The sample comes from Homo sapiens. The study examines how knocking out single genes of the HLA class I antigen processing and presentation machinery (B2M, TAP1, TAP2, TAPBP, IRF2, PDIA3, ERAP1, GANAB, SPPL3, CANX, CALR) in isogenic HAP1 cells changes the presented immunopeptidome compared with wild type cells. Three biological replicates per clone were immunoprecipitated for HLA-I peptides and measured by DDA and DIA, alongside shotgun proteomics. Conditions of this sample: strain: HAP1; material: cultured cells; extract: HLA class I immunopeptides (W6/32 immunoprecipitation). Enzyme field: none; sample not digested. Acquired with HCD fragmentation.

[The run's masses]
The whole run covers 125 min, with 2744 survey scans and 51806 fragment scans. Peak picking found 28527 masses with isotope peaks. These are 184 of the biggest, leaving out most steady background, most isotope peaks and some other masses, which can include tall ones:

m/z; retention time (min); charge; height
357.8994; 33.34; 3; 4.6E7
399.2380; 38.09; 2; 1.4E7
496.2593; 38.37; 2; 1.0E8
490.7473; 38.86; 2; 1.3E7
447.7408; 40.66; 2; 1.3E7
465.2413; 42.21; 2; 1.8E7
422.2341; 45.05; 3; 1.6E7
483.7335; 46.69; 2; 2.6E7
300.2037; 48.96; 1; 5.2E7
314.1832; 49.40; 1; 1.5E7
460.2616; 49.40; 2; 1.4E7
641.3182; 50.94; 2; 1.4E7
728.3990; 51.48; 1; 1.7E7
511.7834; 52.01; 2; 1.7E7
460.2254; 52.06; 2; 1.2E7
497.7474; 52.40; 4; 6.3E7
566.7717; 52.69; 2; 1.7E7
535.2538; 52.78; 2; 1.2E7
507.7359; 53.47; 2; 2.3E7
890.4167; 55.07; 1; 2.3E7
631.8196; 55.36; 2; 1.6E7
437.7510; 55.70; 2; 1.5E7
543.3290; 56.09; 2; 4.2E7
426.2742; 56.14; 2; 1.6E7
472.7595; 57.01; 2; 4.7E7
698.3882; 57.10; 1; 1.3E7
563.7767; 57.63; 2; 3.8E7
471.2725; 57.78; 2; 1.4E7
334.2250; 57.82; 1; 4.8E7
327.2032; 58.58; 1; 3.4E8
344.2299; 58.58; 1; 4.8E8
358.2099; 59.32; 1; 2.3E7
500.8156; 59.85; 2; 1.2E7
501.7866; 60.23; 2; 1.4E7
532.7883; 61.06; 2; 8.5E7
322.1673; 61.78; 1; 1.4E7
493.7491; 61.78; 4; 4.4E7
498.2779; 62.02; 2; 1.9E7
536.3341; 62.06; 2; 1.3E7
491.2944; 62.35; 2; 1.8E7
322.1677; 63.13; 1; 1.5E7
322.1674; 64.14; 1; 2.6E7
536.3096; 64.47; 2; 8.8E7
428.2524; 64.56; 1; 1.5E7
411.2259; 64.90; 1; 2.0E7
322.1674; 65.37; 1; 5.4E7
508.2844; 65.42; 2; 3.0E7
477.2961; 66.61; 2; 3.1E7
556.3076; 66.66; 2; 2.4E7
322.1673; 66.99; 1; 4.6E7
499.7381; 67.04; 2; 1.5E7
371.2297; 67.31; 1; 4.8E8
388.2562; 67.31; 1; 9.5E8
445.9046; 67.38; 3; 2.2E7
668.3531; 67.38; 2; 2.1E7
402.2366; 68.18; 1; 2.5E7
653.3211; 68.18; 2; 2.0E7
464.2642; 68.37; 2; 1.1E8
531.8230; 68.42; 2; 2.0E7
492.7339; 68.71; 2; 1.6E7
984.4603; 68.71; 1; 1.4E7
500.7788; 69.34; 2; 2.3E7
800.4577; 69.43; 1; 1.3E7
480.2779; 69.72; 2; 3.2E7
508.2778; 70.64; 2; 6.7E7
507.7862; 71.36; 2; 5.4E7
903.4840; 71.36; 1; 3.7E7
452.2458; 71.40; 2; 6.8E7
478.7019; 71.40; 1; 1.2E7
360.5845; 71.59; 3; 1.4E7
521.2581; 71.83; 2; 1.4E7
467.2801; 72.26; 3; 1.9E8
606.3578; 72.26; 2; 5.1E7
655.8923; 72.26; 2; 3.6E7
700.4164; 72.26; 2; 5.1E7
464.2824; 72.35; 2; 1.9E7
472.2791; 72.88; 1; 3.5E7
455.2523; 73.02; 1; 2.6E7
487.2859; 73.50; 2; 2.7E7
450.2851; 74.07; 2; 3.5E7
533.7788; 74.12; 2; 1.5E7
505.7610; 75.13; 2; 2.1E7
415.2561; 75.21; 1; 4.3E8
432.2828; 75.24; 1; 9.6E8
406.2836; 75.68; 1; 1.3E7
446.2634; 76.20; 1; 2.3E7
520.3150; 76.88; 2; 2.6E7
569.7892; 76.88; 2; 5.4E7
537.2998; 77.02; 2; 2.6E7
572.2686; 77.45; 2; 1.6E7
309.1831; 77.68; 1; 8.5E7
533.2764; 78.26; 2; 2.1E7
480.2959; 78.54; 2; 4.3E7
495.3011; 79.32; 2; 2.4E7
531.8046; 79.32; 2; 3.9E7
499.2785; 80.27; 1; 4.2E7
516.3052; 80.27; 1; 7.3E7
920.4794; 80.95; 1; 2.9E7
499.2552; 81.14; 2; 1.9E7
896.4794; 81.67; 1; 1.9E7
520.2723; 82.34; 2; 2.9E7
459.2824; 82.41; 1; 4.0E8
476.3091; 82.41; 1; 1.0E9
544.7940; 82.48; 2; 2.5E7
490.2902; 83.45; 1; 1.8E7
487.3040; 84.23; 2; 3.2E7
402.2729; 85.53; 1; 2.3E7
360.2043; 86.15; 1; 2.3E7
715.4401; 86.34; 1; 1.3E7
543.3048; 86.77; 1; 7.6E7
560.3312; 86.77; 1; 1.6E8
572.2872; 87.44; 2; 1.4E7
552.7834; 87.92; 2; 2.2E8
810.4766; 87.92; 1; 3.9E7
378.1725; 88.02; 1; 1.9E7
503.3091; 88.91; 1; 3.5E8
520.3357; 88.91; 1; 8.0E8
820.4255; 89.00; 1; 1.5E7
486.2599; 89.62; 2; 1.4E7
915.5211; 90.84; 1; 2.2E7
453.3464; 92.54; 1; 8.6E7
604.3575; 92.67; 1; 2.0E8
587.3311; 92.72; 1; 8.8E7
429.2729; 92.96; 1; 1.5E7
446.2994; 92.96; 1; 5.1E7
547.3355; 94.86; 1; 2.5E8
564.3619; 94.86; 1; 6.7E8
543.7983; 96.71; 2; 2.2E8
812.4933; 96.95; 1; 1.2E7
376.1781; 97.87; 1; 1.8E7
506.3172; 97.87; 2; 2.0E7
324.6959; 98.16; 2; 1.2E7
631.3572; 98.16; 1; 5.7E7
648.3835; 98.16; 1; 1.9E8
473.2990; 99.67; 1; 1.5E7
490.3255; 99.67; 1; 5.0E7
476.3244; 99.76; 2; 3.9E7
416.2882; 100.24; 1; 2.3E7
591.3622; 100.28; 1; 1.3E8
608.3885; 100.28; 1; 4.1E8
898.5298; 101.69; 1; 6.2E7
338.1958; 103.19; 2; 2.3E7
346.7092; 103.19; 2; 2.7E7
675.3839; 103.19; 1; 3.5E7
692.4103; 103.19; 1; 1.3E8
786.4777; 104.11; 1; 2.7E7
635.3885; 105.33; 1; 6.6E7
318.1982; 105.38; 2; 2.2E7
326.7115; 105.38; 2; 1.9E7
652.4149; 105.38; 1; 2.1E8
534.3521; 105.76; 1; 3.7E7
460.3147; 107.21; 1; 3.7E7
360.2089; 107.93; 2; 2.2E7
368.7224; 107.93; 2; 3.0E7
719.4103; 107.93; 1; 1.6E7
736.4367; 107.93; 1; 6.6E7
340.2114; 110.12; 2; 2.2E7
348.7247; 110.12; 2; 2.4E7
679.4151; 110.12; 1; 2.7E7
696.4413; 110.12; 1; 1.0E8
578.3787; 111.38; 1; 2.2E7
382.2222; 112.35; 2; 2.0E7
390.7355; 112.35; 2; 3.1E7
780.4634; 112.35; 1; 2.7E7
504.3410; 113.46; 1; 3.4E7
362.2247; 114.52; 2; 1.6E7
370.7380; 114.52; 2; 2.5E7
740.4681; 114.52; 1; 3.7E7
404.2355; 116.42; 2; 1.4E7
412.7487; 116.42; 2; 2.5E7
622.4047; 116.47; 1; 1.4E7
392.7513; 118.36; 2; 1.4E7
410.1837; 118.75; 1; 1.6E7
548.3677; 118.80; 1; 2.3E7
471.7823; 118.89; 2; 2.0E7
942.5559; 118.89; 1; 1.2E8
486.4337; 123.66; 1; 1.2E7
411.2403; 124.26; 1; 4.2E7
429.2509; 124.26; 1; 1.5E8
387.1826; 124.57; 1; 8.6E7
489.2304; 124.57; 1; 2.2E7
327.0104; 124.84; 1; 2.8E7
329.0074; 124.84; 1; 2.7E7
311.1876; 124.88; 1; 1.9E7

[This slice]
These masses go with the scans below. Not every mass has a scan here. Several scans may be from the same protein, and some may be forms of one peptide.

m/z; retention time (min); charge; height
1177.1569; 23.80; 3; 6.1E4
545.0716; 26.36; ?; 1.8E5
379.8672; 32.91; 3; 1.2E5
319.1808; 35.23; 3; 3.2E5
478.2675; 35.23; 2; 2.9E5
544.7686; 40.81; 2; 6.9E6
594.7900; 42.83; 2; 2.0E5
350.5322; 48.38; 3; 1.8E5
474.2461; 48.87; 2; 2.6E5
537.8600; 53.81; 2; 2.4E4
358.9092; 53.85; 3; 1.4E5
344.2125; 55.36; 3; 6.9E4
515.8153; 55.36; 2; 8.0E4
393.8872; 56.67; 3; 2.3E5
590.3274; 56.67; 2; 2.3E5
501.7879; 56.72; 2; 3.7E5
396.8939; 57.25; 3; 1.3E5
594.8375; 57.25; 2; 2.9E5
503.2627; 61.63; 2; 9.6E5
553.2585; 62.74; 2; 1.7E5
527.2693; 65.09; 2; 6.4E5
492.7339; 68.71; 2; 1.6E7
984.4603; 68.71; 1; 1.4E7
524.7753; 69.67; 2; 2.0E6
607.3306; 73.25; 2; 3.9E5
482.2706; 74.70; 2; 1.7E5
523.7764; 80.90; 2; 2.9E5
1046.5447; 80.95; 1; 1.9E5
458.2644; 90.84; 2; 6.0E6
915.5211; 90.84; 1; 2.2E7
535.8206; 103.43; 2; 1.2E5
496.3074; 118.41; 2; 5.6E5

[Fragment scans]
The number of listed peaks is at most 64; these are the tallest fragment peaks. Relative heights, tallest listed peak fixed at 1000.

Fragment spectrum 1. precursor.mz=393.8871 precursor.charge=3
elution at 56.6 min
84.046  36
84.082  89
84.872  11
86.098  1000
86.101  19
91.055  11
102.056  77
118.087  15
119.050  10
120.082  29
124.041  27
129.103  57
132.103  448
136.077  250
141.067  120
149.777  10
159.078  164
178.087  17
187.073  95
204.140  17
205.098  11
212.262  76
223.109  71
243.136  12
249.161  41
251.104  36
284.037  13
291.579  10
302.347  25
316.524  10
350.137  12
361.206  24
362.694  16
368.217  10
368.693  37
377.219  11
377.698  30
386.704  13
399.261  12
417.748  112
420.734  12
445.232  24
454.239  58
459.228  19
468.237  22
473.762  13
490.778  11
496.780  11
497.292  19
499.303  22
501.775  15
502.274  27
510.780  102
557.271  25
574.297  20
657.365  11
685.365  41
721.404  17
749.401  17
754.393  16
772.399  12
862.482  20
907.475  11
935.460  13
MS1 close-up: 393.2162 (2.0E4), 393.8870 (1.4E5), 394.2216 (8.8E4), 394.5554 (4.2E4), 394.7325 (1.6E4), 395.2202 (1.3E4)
Annotation: 132.103 = y1 +L, 497.292 = y8^2, 187.073 = b2 +GE, 557.271 = b5 +VRD, 685.365 = b6 +K, 772.399 = b7 +S, 386.704 = b7^2, 935.460 = b8 +Y, 468.237 = b8^2, 754.393 = b7-H2O, 377.698 = b7-H2O^2, 459.228 = b8-H2O^2, 159.078 = a2, 907.475 = a8, 223.109 = SY-CO internal, 251.104 = SY internal, 499.303 = VRDK internal, 84.046 = E-H2O immonium, 84.082 = K-NH3 immonium, 86.098 = L/I immonium, 102.056 = E immonium, 136.077 = Y immonium
Likeliest peptide: GEVRDKSYLL - very high
From: Calcipressin-3 (RCAN3, Q9UKA8)

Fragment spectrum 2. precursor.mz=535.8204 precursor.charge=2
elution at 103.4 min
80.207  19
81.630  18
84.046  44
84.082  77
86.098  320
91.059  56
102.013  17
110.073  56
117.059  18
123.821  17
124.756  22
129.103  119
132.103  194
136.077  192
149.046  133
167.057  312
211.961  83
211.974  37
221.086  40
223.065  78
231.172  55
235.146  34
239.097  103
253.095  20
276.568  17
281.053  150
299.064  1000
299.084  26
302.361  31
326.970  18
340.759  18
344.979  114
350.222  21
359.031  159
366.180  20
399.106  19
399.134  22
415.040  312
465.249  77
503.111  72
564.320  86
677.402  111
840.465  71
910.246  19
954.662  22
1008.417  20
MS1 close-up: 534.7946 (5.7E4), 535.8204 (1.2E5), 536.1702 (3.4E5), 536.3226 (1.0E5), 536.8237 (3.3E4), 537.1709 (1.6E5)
Annotation: 132.103 = y1 +I, 231.172 = y2 +V, 350.222 = b3 +VLH, 465.249 = b4 +D, 564.320 = b5 +V, 677.402 = b6 +I, 840.465 = b7 +Y, 366.180 = LHD internal, 86.098 = L/I immonium, 110.073 = H immonium, 136.077 = Y immonium
Likeliest peptide: VLHDVIYVI - very high
From: Kelch-like protein 23 (KLHL23, Q8NBE8)

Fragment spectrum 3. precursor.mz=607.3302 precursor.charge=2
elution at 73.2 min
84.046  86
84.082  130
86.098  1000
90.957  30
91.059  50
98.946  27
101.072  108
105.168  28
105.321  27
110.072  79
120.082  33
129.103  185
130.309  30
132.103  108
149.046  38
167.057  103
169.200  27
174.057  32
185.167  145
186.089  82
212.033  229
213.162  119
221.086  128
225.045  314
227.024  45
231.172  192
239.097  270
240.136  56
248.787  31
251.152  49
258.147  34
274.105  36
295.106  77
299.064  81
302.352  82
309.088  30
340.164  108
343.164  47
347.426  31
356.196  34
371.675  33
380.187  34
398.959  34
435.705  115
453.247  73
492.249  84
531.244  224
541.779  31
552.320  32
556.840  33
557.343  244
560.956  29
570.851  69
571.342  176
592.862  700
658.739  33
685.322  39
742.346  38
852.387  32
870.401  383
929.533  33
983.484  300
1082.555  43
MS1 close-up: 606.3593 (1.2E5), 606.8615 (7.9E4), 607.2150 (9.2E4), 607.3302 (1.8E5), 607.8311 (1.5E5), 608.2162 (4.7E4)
Annotation: 132.103 = y1 +L, 231.172 = y2 +V, 258.147 = b2 +KE, 531.244 = b5 +TGD, 685.322 = b7 +PG, 343.164 = b7^2, 742.346 = b8 +G, 371.675 = b8^2, 870.401 = b9 +Q, 435.705 = b9^2, 983.484 = b10 +L, 492.249 = b10^2, 1082.555 = b11 +V, 541.779 = b11^2, 213.162 = y2-H2O, 240.136 = b2-H2O, 852.387 = b9-H2O, 274.105 = TGD internal, 340.164 = PGGQ internal, 356.196 = GGQL internal, 453.247 = PGGQL internal, 552.320 = PGGQLV internal, 84.046 = E-H2O immonium, 84.082 = K-NH3 immonium, 86.098 = L/I immonium, 101.072 = Q immonium
Likeliest peptide: KETGDPGGQLVL - very high
From: Helicase MOV-10 (MOV10, Q9HCE1)

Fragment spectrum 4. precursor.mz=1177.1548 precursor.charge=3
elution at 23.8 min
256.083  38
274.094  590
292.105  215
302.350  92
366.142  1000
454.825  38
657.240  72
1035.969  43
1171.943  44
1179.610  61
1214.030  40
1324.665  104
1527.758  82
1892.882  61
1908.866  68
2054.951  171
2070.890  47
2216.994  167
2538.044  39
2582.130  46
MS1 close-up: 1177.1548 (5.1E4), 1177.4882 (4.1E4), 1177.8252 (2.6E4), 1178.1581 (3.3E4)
Annotation: -
Likeliest peptide: not identified

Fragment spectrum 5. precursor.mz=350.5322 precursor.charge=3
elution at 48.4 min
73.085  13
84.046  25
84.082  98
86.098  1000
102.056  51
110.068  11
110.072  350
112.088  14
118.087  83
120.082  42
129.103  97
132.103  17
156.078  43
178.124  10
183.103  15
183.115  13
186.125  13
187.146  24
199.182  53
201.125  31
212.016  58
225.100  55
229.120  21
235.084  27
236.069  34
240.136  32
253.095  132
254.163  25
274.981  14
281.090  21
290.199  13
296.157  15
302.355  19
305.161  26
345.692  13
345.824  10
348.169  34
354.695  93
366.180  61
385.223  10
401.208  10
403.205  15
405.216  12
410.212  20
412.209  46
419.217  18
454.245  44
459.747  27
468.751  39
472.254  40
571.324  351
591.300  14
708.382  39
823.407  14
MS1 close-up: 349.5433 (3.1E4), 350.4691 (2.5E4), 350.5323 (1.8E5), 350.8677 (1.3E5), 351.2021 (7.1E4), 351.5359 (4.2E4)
Annotation: 118.087 = y1 +V, 571.324 = y5, 708.382 = y6 +H, 354.695 = y6^2, 823.407 = y7 +D, 412.209 = y7^2, 468.751 = y8^2 +L, 240.136 = b4^2, 229.120 = y2-H2O, 345.692 = y6-H2O^2, 403.205 = y7-H2O^2, 459.747 = y8-H2O^2, 199.182 = a2, 225.100 = DH-CO internal, 253.095 = DH internal, 254.163 = PR internal, 366.180 = LDH internal, 454.245 = PRAE internal, 84.046 = E-H2O immonium, 86.098 = L/I immonium, 102.056 = E immonium, 110.072 = H immonium, 112.088 = R-NH3 immonium
Likeliest peptide: LLDHPRAEV - very high
From: Splicing regulator ARVCF (ARVCF, O00192)

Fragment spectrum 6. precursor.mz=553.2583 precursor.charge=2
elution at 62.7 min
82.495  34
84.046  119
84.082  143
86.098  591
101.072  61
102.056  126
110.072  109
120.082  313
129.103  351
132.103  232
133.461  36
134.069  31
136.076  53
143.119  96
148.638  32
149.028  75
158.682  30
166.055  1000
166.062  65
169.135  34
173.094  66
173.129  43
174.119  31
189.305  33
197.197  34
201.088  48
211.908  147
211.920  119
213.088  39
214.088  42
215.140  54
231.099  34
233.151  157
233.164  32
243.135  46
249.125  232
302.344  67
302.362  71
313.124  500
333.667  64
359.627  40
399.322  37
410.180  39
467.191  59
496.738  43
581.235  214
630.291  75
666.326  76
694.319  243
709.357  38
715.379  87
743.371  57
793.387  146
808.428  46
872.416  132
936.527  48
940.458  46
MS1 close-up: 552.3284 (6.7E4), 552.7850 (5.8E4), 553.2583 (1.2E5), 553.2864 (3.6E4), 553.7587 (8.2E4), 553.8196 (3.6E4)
Annotation: 166.055 = y1 +M[Oxidation], 313.124 = y2 +F, 201.088 = b2 +AE, 467.191 = b4 +EH, 581.235 = b5 +N, 694.319 = b6 +I, 793.387 = b7 +V, 940.458 = b8 +F, 249.125 = y2-CH4SO, 173.094 = a2, 666.326 = a6, 84.046 = E-H2O immonium, 86.098 = L/I immonium, 102.056 = E immonium, 110.072 = H immonium, 120.082 = F immonium
Likeliest peptide: AEEHNIVFM[Oxidation] - very high
From: Tuftelin-interacting protein 11 (TFIP11, Q9UBB9)

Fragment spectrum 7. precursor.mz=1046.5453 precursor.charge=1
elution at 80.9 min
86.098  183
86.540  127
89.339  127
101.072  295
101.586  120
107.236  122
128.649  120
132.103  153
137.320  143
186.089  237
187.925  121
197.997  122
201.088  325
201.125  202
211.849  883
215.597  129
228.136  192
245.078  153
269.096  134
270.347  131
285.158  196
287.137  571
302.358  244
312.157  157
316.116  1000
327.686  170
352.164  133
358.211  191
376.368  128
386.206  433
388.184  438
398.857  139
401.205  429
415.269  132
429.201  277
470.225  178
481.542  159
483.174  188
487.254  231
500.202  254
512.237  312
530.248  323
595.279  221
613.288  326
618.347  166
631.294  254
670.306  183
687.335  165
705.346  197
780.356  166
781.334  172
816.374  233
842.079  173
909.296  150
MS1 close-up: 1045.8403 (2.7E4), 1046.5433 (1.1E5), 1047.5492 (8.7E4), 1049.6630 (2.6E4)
Annotation: 132.103 = y1 +L, 618.347 = y6, 201.088 = b2 +AE, 316.116 = b3 +D, 429.201 = b4 +I, 530.248 = b5 +T, 631.294 = b6 +T, 816.374 = b8 +GQ, 512.237 = b5-H2O, 613.288 = b6-H2O, 670.306 = b7-H2O, 401.205 = a4, 285.158 = GQV internal, 287.137 = TGQ internal, 386.206 = TGQV internal, 388.184 = TTGQ internal, 86.098 = L/I immonium, 101.072 = Q immonium
Likeliest peptide: AEDITTGQVL - very high
From: Nuclear pore membrane glycoprotein 210 (NUP210, Q8TEM1)

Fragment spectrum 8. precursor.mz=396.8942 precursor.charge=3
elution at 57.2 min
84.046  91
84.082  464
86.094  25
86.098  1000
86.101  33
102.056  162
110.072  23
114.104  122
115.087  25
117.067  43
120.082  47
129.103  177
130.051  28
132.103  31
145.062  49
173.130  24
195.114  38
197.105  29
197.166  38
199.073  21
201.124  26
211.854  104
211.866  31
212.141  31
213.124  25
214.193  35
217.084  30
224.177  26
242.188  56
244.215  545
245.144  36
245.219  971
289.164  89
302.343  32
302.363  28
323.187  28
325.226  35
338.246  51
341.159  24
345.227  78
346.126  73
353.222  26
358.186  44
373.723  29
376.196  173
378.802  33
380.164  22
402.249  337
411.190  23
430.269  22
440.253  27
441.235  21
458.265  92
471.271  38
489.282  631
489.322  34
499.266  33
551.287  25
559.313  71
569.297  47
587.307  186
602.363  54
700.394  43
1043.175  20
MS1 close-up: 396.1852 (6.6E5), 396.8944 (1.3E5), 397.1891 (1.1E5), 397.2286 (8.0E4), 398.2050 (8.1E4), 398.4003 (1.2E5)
Annotation: 132.103 = y1 +L, 345.227 = y3 +GR, 402.249 = y4 +G, 489.282 = y5 +S, 245.144 = y5^2, 602.363 = y6 +L, 242.188 = b2 +KL, 458.265 = b4 +SE, 587.307 = b5 +E, 700.394 = b6 +L, 471.271 = y5-H2O, 224.177 = b2-H2O, 440.253 = b4-H2O, 441.235 = b4-NH3, 569.297 = b5-H2O, 214.193 = a2, 430.269 = a4, 559.313 = a5, 346.126 = SEE internal, 358.186 = SGGR internal, 84.046 = E-H2O immonium, 84.082 = K-NH3 immonium, 86.098 = L/I immonium, 102.056 = E immonium
Likeliest peptide: KLSEELSGGRL - very high
From: Actin-related protein 3 (ACTR3, P61158)

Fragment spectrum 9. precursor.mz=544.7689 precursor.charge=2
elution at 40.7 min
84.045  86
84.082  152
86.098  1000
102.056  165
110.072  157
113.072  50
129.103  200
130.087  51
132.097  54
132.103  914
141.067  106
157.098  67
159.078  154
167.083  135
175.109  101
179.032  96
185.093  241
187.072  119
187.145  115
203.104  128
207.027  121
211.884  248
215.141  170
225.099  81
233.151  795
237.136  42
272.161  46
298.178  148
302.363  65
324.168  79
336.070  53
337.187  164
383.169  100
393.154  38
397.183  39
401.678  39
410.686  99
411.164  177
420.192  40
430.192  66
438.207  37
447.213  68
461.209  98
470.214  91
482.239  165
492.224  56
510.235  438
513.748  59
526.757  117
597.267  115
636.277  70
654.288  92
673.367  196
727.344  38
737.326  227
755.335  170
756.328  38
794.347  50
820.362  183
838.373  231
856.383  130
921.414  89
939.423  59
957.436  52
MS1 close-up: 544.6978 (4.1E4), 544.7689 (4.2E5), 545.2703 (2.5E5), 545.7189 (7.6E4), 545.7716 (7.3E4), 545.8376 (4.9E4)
Annotation: 132.103 = y1 +L, 233.151 = y2 +T, 187.072 = b2 +GE, 411.164 = b4 +SH, 510.235 = b5 +V, 597.267 = b6 +S, 654.288 = b7 +G, 755.335 = b8 +T, 856.383 = b9 +T, 957.436 = b10 +T, 215.141 = y2-H2O, 393.154 = b4-H2O, 492.224 = b5-H2O, 636.277 = b7-H2O, 737.326 = b8-H2O, 838.373 = b9-H2O, 939.423 = b10-H2O, 470.214 = b10-H2O^2, 159.078 = a2, 383.169 = a4, 482.239 = a5, 727.344 = a8, 175.109 = TT-CO internal, 185.093 = TT-H2O internal, 203.104 = TT internal, 225.099 = SH internal, 237.136 = HV internal, 324.168 = SHV internal, 84.045 = E-H2O immonium, 86.098 = L/I immonium, 102.056 = E immonium, 110.072 = H immonium
Likeliest peptide: GESHVSGTTTL - very high
From: Ubiquitin carboxyl-terminal hydrolase 22 (USP22, Q9UPT9)

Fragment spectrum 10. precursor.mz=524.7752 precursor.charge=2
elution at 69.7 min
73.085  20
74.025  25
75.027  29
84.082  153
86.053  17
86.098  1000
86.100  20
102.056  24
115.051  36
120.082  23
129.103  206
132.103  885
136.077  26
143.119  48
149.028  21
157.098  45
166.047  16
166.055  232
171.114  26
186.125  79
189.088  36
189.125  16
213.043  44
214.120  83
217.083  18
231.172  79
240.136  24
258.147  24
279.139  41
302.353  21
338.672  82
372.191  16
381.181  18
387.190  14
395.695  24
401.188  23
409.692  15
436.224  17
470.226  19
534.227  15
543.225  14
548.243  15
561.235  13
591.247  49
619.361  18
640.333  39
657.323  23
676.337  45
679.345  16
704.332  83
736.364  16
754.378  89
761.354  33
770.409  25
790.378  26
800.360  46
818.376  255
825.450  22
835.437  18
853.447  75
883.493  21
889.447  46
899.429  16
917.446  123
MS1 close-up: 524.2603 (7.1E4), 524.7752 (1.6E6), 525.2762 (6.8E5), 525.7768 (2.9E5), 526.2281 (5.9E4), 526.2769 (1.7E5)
Annotation: 132.103 = y1 +L, 231.172 = y2 +V, 258.147 = b2 +KE, 387.190 = b3 +E, 534.227 = b4 +M[Oxidation], 591.247 = b5 +G, 704.332 = b6 +I, 761.354 = b7 +G, 381.181 = b7^2, 818.376 = b8 +G, 409.692 = b8^2, 917.446 = b9 +V, 240.136 = b2-H2O, 470.226 = b4-CH4SO, 640.333 = b6-CH4SO, 754.378 = b8-CH4SO, 800.360 = b8-H2O, 853.447 = b9-CH4SO, 899.429 = b9-H2O, 676.337 = a6, 790.378 = a8, 889.447 = a9, 115.051 = GG internal, 129.103 = GV-CO internal, 143.119 = GI-CO internal, 157.098 = GV internal, 171.114 = GI internal, 214.120 = GGV internal, 84.082 = K-NH3 immonium, 86.098 = L/I immonium, 102.056 = E immonium
Likeliest peptide: KEEM[Oxidation]GIGGVL - very high
From: ATP-citrate synthase (ACLY, P53396)

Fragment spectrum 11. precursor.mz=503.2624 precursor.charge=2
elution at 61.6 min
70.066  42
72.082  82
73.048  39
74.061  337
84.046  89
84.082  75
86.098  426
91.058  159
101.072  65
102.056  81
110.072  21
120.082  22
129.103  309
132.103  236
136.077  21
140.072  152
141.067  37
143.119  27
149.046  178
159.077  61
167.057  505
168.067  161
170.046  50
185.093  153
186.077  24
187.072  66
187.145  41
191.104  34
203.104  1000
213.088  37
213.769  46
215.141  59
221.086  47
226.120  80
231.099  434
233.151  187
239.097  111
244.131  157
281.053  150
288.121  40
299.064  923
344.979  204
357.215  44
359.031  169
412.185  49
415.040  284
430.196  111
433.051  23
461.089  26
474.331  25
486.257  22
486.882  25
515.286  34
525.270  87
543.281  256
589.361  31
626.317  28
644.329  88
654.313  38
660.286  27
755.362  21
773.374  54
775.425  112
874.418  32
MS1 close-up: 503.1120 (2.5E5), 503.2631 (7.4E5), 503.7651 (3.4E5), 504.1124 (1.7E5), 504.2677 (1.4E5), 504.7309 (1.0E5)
Annotation: 132.103 = y1 +L, 233.151 = y2 +T, 474.331 = y4 +KI, 589.361 = y5 +D, 775.425 = y7 +GE, 231.099 = b2 +TE, 288.121 = b3 +G, 660.286 = b6 +EDK, 773.374 = b7 +I, 874.418 = b8 +T, 215.141 = y2-H2O, 213.088 = b2-H2O, 755.362 = b7-H2O, 74.061 = a1, 203.104 = a2, 357.215 = DKI internal, 430.196 = GEDK internal, 486.257 = EDKI internal, 84.046 = E-H2O immonium, 84.082 = K-NH3 immonium, 86.098 = L/I immonium, 102.056 = E immonium
Likeliest peptide: TEGEDKITL - very high
From: Vigilin (HDLBP, Q00341)

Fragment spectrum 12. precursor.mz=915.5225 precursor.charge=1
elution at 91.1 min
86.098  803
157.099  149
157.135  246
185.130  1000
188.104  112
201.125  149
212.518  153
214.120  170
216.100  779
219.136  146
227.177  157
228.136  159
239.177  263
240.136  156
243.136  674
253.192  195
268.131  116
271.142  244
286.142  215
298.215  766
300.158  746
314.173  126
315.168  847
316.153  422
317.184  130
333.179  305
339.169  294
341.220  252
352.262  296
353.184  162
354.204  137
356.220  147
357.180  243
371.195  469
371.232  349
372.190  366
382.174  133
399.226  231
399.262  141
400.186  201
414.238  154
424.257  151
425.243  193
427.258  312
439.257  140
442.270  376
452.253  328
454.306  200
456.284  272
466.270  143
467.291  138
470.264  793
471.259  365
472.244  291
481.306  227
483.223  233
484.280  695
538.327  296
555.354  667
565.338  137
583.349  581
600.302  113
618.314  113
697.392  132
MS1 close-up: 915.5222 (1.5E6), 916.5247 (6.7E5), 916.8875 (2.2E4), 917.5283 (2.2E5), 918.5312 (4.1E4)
Annotation: 219.136 = y2 +TV, 333.179 = y3 +N, 618.314 = y6 +EGV, 185.130 = b2 +AL, 298.215 = b3 +L, 427.258 = b4 +E, 484.280 = b5 +G, 583.349 = b6 +V, 697.392 = b7 +N, 201.125 = y2-H2O, 315.168 = y3-H2O, 414.238 = y4-H2O, 471.259 = y5-H2O, 472.244 = y5-NH3, 600.302 = y6-H2O, 466.270 = b5-H2O, 565.338 = b6-H2O, 157.135 = a2, 399.262 = a4, 456.284 = a5, 555.354 = a6, 268.131 = EGV-H2O internal, 271.142 = GVN internal, 286.142 = EGV internal, 300.158 = LEG internal, 356.220 = LLE internal, 372.190 = GVNT internal, 399.226 = LEGV internal, 400.186 = EGVN internal, 86.098 = L/I immonium
Likeliest peptide: ALLEGVNTV - very high
From: Developmental pluripotency-associated protein 4 (DPPA4, Q7L190)

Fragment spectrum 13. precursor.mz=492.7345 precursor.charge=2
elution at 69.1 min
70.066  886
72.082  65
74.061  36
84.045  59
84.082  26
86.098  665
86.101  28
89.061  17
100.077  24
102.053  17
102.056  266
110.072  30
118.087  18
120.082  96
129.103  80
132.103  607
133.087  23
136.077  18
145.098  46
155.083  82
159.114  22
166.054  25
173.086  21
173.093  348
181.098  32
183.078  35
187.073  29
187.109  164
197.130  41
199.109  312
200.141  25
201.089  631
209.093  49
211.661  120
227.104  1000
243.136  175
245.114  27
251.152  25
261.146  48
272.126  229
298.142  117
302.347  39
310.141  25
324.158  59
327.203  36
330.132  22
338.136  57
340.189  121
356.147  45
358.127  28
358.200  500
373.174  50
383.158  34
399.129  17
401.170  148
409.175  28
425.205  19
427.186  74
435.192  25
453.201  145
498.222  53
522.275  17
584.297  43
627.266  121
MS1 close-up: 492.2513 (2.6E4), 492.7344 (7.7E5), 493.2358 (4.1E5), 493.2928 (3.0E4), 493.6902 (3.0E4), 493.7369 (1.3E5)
Annotation: 132.103 = y1 +L, 261.146 = y2 +E, 358.200 = y3 +P, 584.297 = y5 +PE, 201.089 = b2 +AE, 272.126 = b3 +A, 401.170 = b4 +E, 498.222 = b5 +P, 627.266 = b6 +E, 243.136 = y2-H2O, 340.189 = y3-H2O, 183.078 = b2-H2O, 383.158 = b4-H2O, 173.093 = a2, 373.174 = a4, 199.109 = EP-CO internal, 209.093 = EP-H2O internal, 227.104 = EP internal, 298.142 = AEP internal, 324.158 = PEP internal, 330.132 = EAE internal, 338.136 = EPE-H2O internal, 356.147 = EPE internal, 427.186 = EAEP internal, 453.201 = EPEP internal, 70.066 = P immonium, 84.045 = E-H2O immonium, 86.098 = L/I immonium, 102.056 = E immonium
Likeliest peptide: AEAEPEPEL - very high
From: Endoplasmic reticulum protein SC65 (P3H4, Q92791) (or a close relative)

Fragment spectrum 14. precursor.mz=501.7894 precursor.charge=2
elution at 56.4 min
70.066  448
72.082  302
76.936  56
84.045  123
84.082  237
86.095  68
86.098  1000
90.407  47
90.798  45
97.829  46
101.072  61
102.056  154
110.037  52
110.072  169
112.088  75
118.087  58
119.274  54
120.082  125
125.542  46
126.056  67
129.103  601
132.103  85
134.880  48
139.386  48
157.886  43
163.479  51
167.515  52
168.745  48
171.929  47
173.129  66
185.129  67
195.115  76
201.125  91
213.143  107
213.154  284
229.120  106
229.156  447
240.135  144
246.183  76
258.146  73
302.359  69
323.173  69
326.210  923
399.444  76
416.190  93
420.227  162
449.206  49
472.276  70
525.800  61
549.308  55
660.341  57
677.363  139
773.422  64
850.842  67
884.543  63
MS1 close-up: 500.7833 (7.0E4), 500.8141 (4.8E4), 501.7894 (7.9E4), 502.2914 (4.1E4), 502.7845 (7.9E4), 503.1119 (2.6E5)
Annotation: 132.103 = y1 +L, 229.156 = y2 +P, 326.210 = y3 +P, 258.146 = b2 +KE, 549.308 = b5 +PPP, 677.363 = b6 +Q, 240.135 = b2-H2O, 660.341 = b6-NH3, 195.115 = PP internal, 323.173 = PPQ internal, 420.227 = PPPQ internal, 70.066 = P immonium, 84.045 = E-H2O immonium, 84.082 = K-NH3 immonium, 86.098 = L/I immonium, 101.072 = Q immonium, 102.056 = E immonium
Likeliest peptide: KEPPPQPPL - very high
From: Retrotransposon Gag-like protein 5 (RTL5, Q5HYW3)

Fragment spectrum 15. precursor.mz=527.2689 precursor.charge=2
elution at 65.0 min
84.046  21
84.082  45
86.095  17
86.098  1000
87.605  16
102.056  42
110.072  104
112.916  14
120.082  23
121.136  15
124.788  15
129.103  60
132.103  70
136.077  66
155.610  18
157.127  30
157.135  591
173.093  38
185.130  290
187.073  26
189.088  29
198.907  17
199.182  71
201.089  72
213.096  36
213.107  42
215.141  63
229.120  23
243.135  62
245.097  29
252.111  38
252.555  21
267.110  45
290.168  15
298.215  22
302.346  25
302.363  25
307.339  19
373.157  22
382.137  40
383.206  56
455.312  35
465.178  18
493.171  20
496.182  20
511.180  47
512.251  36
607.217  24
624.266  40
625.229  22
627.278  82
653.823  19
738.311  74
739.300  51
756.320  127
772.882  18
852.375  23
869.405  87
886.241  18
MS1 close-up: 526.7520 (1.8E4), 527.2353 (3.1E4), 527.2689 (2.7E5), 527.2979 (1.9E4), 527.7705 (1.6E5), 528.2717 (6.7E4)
Annotation: 132.103 = y1 +L, 383.206 = y3 +HN, 512.251 = y4 +E, 627.278 = y5 +D, 756.320 = y6 +E, 869.405 = y7 +I, 185.130 = b2 +AL, 298.215 = b3 +I, 229.120 = y2-NH3, 738.311 = y6-H2O, 739.300 = y6-NH3, 852.375 = y7-NH3, 157.135 = a2, 215.141 = IE-CO internal, 243.135 = IE internal, 252.111 = HN internal, 267.110 = EH internal, 382.137 = DEH internal, 496.182 = DEHN internal, 511.180 = EDEH internal, 84.046 = E-H2O immonium, 86.098 = L/I immonium, 102.056 = E immonium, 110.072 = H immonium
Likeliest peptide: ALIEDEHNL - very high
From: Coiled-coil domain-containing protein 14 (CCDC14, Q49A88)

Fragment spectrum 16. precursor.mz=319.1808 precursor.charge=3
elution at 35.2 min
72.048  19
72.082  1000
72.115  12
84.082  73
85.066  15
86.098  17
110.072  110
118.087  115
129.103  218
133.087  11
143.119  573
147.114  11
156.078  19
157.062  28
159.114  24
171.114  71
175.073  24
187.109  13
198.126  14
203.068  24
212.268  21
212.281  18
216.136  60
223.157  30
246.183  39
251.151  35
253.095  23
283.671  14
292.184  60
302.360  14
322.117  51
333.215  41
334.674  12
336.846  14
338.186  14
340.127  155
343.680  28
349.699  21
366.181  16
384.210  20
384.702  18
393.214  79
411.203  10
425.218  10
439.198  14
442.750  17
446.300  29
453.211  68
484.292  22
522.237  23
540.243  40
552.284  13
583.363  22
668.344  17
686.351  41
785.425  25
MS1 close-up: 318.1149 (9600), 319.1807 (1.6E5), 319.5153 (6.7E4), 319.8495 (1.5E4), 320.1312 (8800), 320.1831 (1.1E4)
Annotation: 118.087 = y1 +V, 246.183 = y2 +K, 333.215 = y3 +S, 446.300 = y4 +I, 583.363 = y5 +H, 292.184 = y5^2, 349.699 = y6^2 +D, 785.425 = y7 +S, 393.214 = y7^2, 442.750 = y8^2 +V, 171.114 = b2 +AV, 283.671 = y5-NH3^2, 384.210 = y7-H2O^2, 384.702 = y7-NH3^2, 143.119 = a2, 159.114 = VS-CO internal, 175.073 = SD-CO internal, 187.109 = VS internal, 198.126 = SK-H2O internal, 203.068 = SD internal, 216.136 = SK internal, 223.157 = HI-CO internal, 251.151 = HI internal, 253.095 = DH internal, 322.117 = SDH-H2O internal, 338.186 = HIS internal, 340.127 = SDH internal, 366.181 = DHI internal, 439.198 = VSDH internal, 453.211 = SDHI internal, 72.082 = V immonium, 84.082 = K-NH3 immonium, 86.098 = L/I immonium, 110.072 = H immonium
Likeliest peptide: AVSDHISKV - very high
From: Constitutive coactivator of peroxisome proliferator-activated receptor gamma (FAM120B, Q96EK7)

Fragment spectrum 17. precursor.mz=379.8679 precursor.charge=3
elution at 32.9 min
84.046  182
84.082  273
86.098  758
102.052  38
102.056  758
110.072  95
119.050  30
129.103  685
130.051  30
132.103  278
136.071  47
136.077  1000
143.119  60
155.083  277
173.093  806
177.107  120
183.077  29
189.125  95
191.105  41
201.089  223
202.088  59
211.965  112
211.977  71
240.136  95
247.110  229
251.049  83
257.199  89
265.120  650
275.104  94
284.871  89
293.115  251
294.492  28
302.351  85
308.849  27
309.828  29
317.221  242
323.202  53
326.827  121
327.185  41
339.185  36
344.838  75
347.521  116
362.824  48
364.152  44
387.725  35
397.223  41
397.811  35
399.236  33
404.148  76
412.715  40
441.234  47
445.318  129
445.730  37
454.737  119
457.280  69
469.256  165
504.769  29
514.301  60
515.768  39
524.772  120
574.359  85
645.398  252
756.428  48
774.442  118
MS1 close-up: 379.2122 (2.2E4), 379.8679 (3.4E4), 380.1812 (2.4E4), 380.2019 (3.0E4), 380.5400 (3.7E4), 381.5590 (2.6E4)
Annotation: 132.103 = y1 +L, 189.125 = y2 +G, 317.221 = y3 +K, 445.318 = y4 +K, 574.359 = y5 +E, 645.398 = y6 +A, 323.202 = y6^2, 774.442 = y7 +E, 387.725 = y7^2, 469.256 = y8^2 +Y, 201.089 = b2 +AE, 364.152 = b3 +Y, 756.428 = y7-H2O, 524.772 = y9-H2O^2, 183.077 = b2-H2O, 173.093 = a2, 257.199 = KK internal, 265.120 = EY-CO internal, 275.104 = EY-H2O internal, 293.115 = EY internal, 457.280 = AEKK internal, 84.046 = E-H2O immonium, 84.082 = K-NH3 immonium, 86.098 = L/I immonium, 102.056 = E immonium, 136.077 = Y immonium
Likeliest peptide: AEYEAEKKGL - very high
From: Transcriptional regulator ATRX (ATRX, P46100)

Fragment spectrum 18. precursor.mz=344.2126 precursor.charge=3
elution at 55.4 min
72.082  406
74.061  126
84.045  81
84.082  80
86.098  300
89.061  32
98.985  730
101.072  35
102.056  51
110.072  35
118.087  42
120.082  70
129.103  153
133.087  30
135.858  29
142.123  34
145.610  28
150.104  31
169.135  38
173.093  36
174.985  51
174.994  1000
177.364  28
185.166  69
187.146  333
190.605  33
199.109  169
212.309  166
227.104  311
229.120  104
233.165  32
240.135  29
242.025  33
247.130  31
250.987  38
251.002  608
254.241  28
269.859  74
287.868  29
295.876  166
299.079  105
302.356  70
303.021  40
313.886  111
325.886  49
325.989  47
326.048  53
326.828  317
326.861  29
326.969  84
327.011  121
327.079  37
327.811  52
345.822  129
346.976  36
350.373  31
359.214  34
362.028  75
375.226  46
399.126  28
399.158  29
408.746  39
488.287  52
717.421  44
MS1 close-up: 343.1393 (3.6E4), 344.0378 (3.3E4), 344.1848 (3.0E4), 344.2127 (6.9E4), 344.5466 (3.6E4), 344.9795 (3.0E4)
Annotation: 118.087 = y1 +V, 247.130 = y2 +E, 375.226 = y3 +K, 717.421 = y6 +DKV, 359.214 = y6^2, 408.746 = y7^2 +V, 229.120 = y2-H2O, 74.061 = a1, 187.146 = a2, 72.082 = V immonium, 84.045 = E-H2O immonium, 84.082 = K-NH3 immonium, 86.098 = L/I immonium, 102.056 = E immonium
Likeliest peptide: TIVDKVKEV - very high
From: Phosphopantothenoylcysteine decarboxylase (PPCDC, Q96CD2)

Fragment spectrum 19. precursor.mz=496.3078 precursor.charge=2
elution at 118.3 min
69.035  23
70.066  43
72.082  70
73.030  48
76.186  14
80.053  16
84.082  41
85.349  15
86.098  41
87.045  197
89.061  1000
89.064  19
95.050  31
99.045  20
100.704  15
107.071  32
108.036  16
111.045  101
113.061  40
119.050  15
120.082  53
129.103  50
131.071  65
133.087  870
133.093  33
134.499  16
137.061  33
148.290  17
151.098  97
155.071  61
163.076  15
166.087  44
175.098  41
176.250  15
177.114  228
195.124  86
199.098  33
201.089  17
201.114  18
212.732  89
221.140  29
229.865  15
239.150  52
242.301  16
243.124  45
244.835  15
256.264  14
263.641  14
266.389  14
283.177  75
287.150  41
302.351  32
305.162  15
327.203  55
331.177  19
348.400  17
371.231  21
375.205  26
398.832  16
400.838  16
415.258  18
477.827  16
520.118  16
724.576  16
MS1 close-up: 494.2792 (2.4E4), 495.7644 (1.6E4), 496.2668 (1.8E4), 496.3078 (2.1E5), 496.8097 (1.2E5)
Annotation: -
Likeliest peptide: no peptide assigned

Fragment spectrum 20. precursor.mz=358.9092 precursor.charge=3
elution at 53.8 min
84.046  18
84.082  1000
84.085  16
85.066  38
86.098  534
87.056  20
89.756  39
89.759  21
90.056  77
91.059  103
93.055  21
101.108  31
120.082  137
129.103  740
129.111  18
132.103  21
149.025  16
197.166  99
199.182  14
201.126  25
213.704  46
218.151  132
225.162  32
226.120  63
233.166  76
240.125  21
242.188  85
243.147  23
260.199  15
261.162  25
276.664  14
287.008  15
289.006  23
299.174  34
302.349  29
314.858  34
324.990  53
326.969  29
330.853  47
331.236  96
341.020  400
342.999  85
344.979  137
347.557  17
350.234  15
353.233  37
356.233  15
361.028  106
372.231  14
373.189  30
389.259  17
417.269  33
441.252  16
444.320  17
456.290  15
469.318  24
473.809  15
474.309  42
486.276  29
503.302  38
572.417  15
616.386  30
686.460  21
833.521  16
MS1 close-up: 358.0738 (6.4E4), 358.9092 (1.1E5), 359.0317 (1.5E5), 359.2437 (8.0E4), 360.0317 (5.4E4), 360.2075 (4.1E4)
Annotation: 90.056 = y1 +A, 218.151 = y2 +K, 331.236 = y3 +L, 444.320 = y4 +I, 572.417 = y5 +K, 686.460 = y6 +N, 417.269 = y7^2 +F, 473.809 = y8^2 +L, 242.188 = b2 +KL, 389.259 = b3 +F, 503.302 = b4 +N, 201.126 = y2-NH3, 225.162 = b2-NH3, 372.231 = b3-NH3, 486.276 = b4-NH3, 243.147 = b4-H2O^2, 101.108 = a1, 353.233 = p-NH3^3, 356.233 = NKI internal, 469.318 = NKIL internal, 84.082 = K-NH3 immonium, 86.098 = L/I immonium, 87.056 = N immonium, 120.082 = F immonium
Likeliest peptide: KLFNKILKA - very high
From: KAT8 regulatory NSL complex subunit 3 (KANSL3, Q9P2N6)

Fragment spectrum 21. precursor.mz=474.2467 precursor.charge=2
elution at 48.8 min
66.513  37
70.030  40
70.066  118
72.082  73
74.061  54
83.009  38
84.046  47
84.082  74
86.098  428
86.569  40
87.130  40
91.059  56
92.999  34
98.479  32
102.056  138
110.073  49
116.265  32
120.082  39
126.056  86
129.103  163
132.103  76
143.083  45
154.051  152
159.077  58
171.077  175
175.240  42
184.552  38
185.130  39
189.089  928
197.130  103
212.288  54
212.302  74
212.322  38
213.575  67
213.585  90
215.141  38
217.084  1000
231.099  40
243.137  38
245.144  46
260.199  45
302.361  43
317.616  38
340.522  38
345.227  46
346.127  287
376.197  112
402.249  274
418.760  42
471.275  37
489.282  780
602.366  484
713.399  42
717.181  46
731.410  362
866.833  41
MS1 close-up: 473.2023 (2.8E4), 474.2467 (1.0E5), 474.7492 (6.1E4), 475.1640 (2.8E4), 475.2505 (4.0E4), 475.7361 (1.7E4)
Annotation: 132.103 = y1 +L, 345.227 = y3 +GR, 402.249 = y4 +G, 489.282 = y5 +S, 245.144 = y5^2, 602.366 = y6 +L, 731.410 = y7 +E, 217.084 = b2 +SE, 346.127 = b3 +E, 471.275 = y5-H2O, 713.399 = y7-H2O, 189.089 = a2, 215.141 = EL-CO internal, 243.137 = EL internal, 84.046 = E-H2O immonium, 86.098 = L/I immonium, 102.056 = E immonium
Likeliest peptide: SEELSGGRL - low; alternatively SEELSGGRI - low
The sequence fits with Ile and with Leu.
From: Actin-related protein 3 (ACTR3, P61158) (or a close relative)

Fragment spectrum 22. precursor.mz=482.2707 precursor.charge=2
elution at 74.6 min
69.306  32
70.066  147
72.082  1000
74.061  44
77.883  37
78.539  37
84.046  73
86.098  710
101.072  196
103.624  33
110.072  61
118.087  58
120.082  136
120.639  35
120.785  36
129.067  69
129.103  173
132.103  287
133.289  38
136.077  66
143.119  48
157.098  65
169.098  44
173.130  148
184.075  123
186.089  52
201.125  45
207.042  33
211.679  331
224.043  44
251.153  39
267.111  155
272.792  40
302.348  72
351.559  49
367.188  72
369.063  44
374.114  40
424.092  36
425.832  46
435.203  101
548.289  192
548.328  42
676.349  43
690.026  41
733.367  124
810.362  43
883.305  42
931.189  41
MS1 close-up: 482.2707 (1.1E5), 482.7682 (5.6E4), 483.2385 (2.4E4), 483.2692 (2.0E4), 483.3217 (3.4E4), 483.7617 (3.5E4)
Annotation: 132.103 = y1 +L, 267.111 = b2 +HE, 435.203 = b4 +PA, 548.289 = b5 +I, 676.349 = b6 +Q, 733.367 = b7 +G, 367.188 = b7^2, 129.103 = GV-CO internal, 157.098 = GV internal, 169.098 = PA internal, 186.089 = QG internal, 70.066 = P immonium, 72.082 = V immonium, 84.046 = E-H2O immonium, 86.098 = L/I immonium, 101.072 = Q immonium, 110.072 = H immonium
Likeliest peptide: HEPAIQGVL - very high
From: Spectrin alpha chain, non-erythrocytic 1 (SPTAN1, Q13813)

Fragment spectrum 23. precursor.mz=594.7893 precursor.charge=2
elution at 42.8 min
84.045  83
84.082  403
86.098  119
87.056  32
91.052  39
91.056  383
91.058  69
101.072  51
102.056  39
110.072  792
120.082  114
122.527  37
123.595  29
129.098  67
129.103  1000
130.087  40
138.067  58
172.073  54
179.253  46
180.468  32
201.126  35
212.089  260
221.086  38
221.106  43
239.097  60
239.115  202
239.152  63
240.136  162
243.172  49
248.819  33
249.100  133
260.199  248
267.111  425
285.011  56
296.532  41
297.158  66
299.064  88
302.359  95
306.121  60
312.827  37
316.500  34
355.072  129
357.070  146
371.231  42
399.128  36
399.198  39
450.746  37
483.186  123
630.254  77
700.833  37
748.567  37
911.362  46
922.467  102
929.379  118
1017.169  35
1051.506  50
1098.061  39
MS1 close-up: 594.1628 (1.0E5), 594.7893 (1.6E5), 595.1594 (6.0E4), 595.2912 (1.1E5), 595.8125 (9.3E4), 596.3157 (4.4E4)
Annotation: 260.199 = y2 +KL, 922.467 = y8, 1051.506 = y9 +E, 267.111 = b2 +HE, 483.186 = b4 +TD, 630.254 = b5 +F, 929.379 = b8 +NGQ, 243.172 = y2-NH3, 371.231 = y3-NH3, 249.100 = b2-H2O, 911.362 = b8-H2O, 239.115 = a2, 84.045 = E-H2O immonium, 84.082 = K-NH3 immonium, 86.098 = L/I immonium, 87.056 = N immonium, 101.072 = Q immonium, 102.056 = E immonium, 110.072 = H immonium, 120.082 = F immonium
Likeliest peptide: HETDFNGQKL - very high
From: Calcipressin-3 (RCAN3, Q9UKA8)

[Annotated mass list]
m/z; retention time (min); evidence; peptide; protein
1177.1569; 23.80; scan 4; unlabelled; -
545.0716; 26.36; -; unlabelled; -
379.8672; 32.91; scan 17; AEYEAEKKGL; ATRX
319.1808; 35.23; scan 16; AVSDHISKV; FAM120B
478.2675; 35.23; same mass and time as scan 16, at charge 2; AVSDHISKV; FAM120B
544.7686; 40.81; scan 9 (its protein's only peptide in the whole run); GESHVSGTTTL; USP22 (rests on one peptide)
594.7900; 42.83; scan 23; HETDFNGQKL; RCAN3
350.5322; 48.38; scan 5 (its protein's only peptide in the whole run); LLDHPRAEV; ARVCF (rests on one peptide)
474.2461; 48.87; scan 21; SEELSGGRL (I or L uncertain); ACTR3 (or a close relative)
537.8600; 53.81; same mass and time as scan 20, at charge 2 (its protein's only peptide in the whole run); KLFNKILKA; KANSL3 (rests on one peptide)
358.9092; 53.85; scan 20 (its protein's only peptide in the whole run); KLFNKILKA; KANSL3 (rests on one peptide)
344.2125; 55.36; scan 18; TIVDKVKEV; PPCDC
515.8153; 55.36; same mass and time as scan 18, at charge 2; TIVDKVKEV; PPCDC
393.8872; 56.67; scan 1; GEVRDKSYLL; RCAN3
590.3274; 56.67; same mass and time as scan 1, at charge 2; GEVRDKSYLL; RCAN3
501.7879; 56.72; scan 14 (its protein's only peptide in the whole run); KEPPPQPPL; RTL5 (rests on one peptide)
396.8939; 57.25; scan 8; KLSEELSGGRL; ACTR3
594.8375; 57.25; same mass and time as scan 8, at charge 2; KLSEELSGGRL; ACTR3
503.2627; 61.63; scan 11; TEGEDKITL; HDLBP
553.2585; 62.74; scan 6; AEEHNIVFM[Oxidation]; TFIP11
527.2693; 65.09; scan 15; ALIEDEHNL; CCDC14
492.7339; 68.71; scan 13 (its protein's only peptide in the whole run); AEAEPEPEL; P3H4 (or a close relative) (rests on one peptide)
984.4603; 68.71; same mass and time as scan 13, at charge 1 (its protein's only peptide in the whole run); AEAEPEPEL; P3H4 (or a close relative) (rests on one peptide)
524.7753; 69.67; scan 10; KEEM[Oxidation]GIGGVL; ACLY
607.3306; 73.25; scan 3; KETGDPGGQLVL; MOV10
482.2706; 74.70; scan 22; HEPAIQGVL; SPTAN1
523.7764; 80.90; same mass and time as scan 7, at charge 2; AEDITTGQVL; NUP210
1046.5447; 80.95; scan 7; AEDITTGQVL; NUP210
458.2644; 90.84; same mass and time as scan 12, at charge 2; ALLEGVNTV; DPPA4
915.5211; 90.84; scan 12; ALLEGVNTV; DPPA4
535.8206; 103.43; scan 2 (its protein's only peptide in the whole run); VLHDVIYVI; KLHL23 (rests on one peptide)
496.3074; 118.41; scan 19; unlabelled; -

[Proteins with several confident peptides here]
- Scans 1 and 23: 2 peptides of Calcipressin-3 (RCAN3, Q9UKA8). These scans cover residues 108-117 and 128-137 of its 241 residues.
- Scans 8 and 21: 2 peptides of Actin-related protein 3 (ACTR3, P61158). These scans cover residues 348-358 of its 418 residues. 1 of the peptides could also come from a close relative.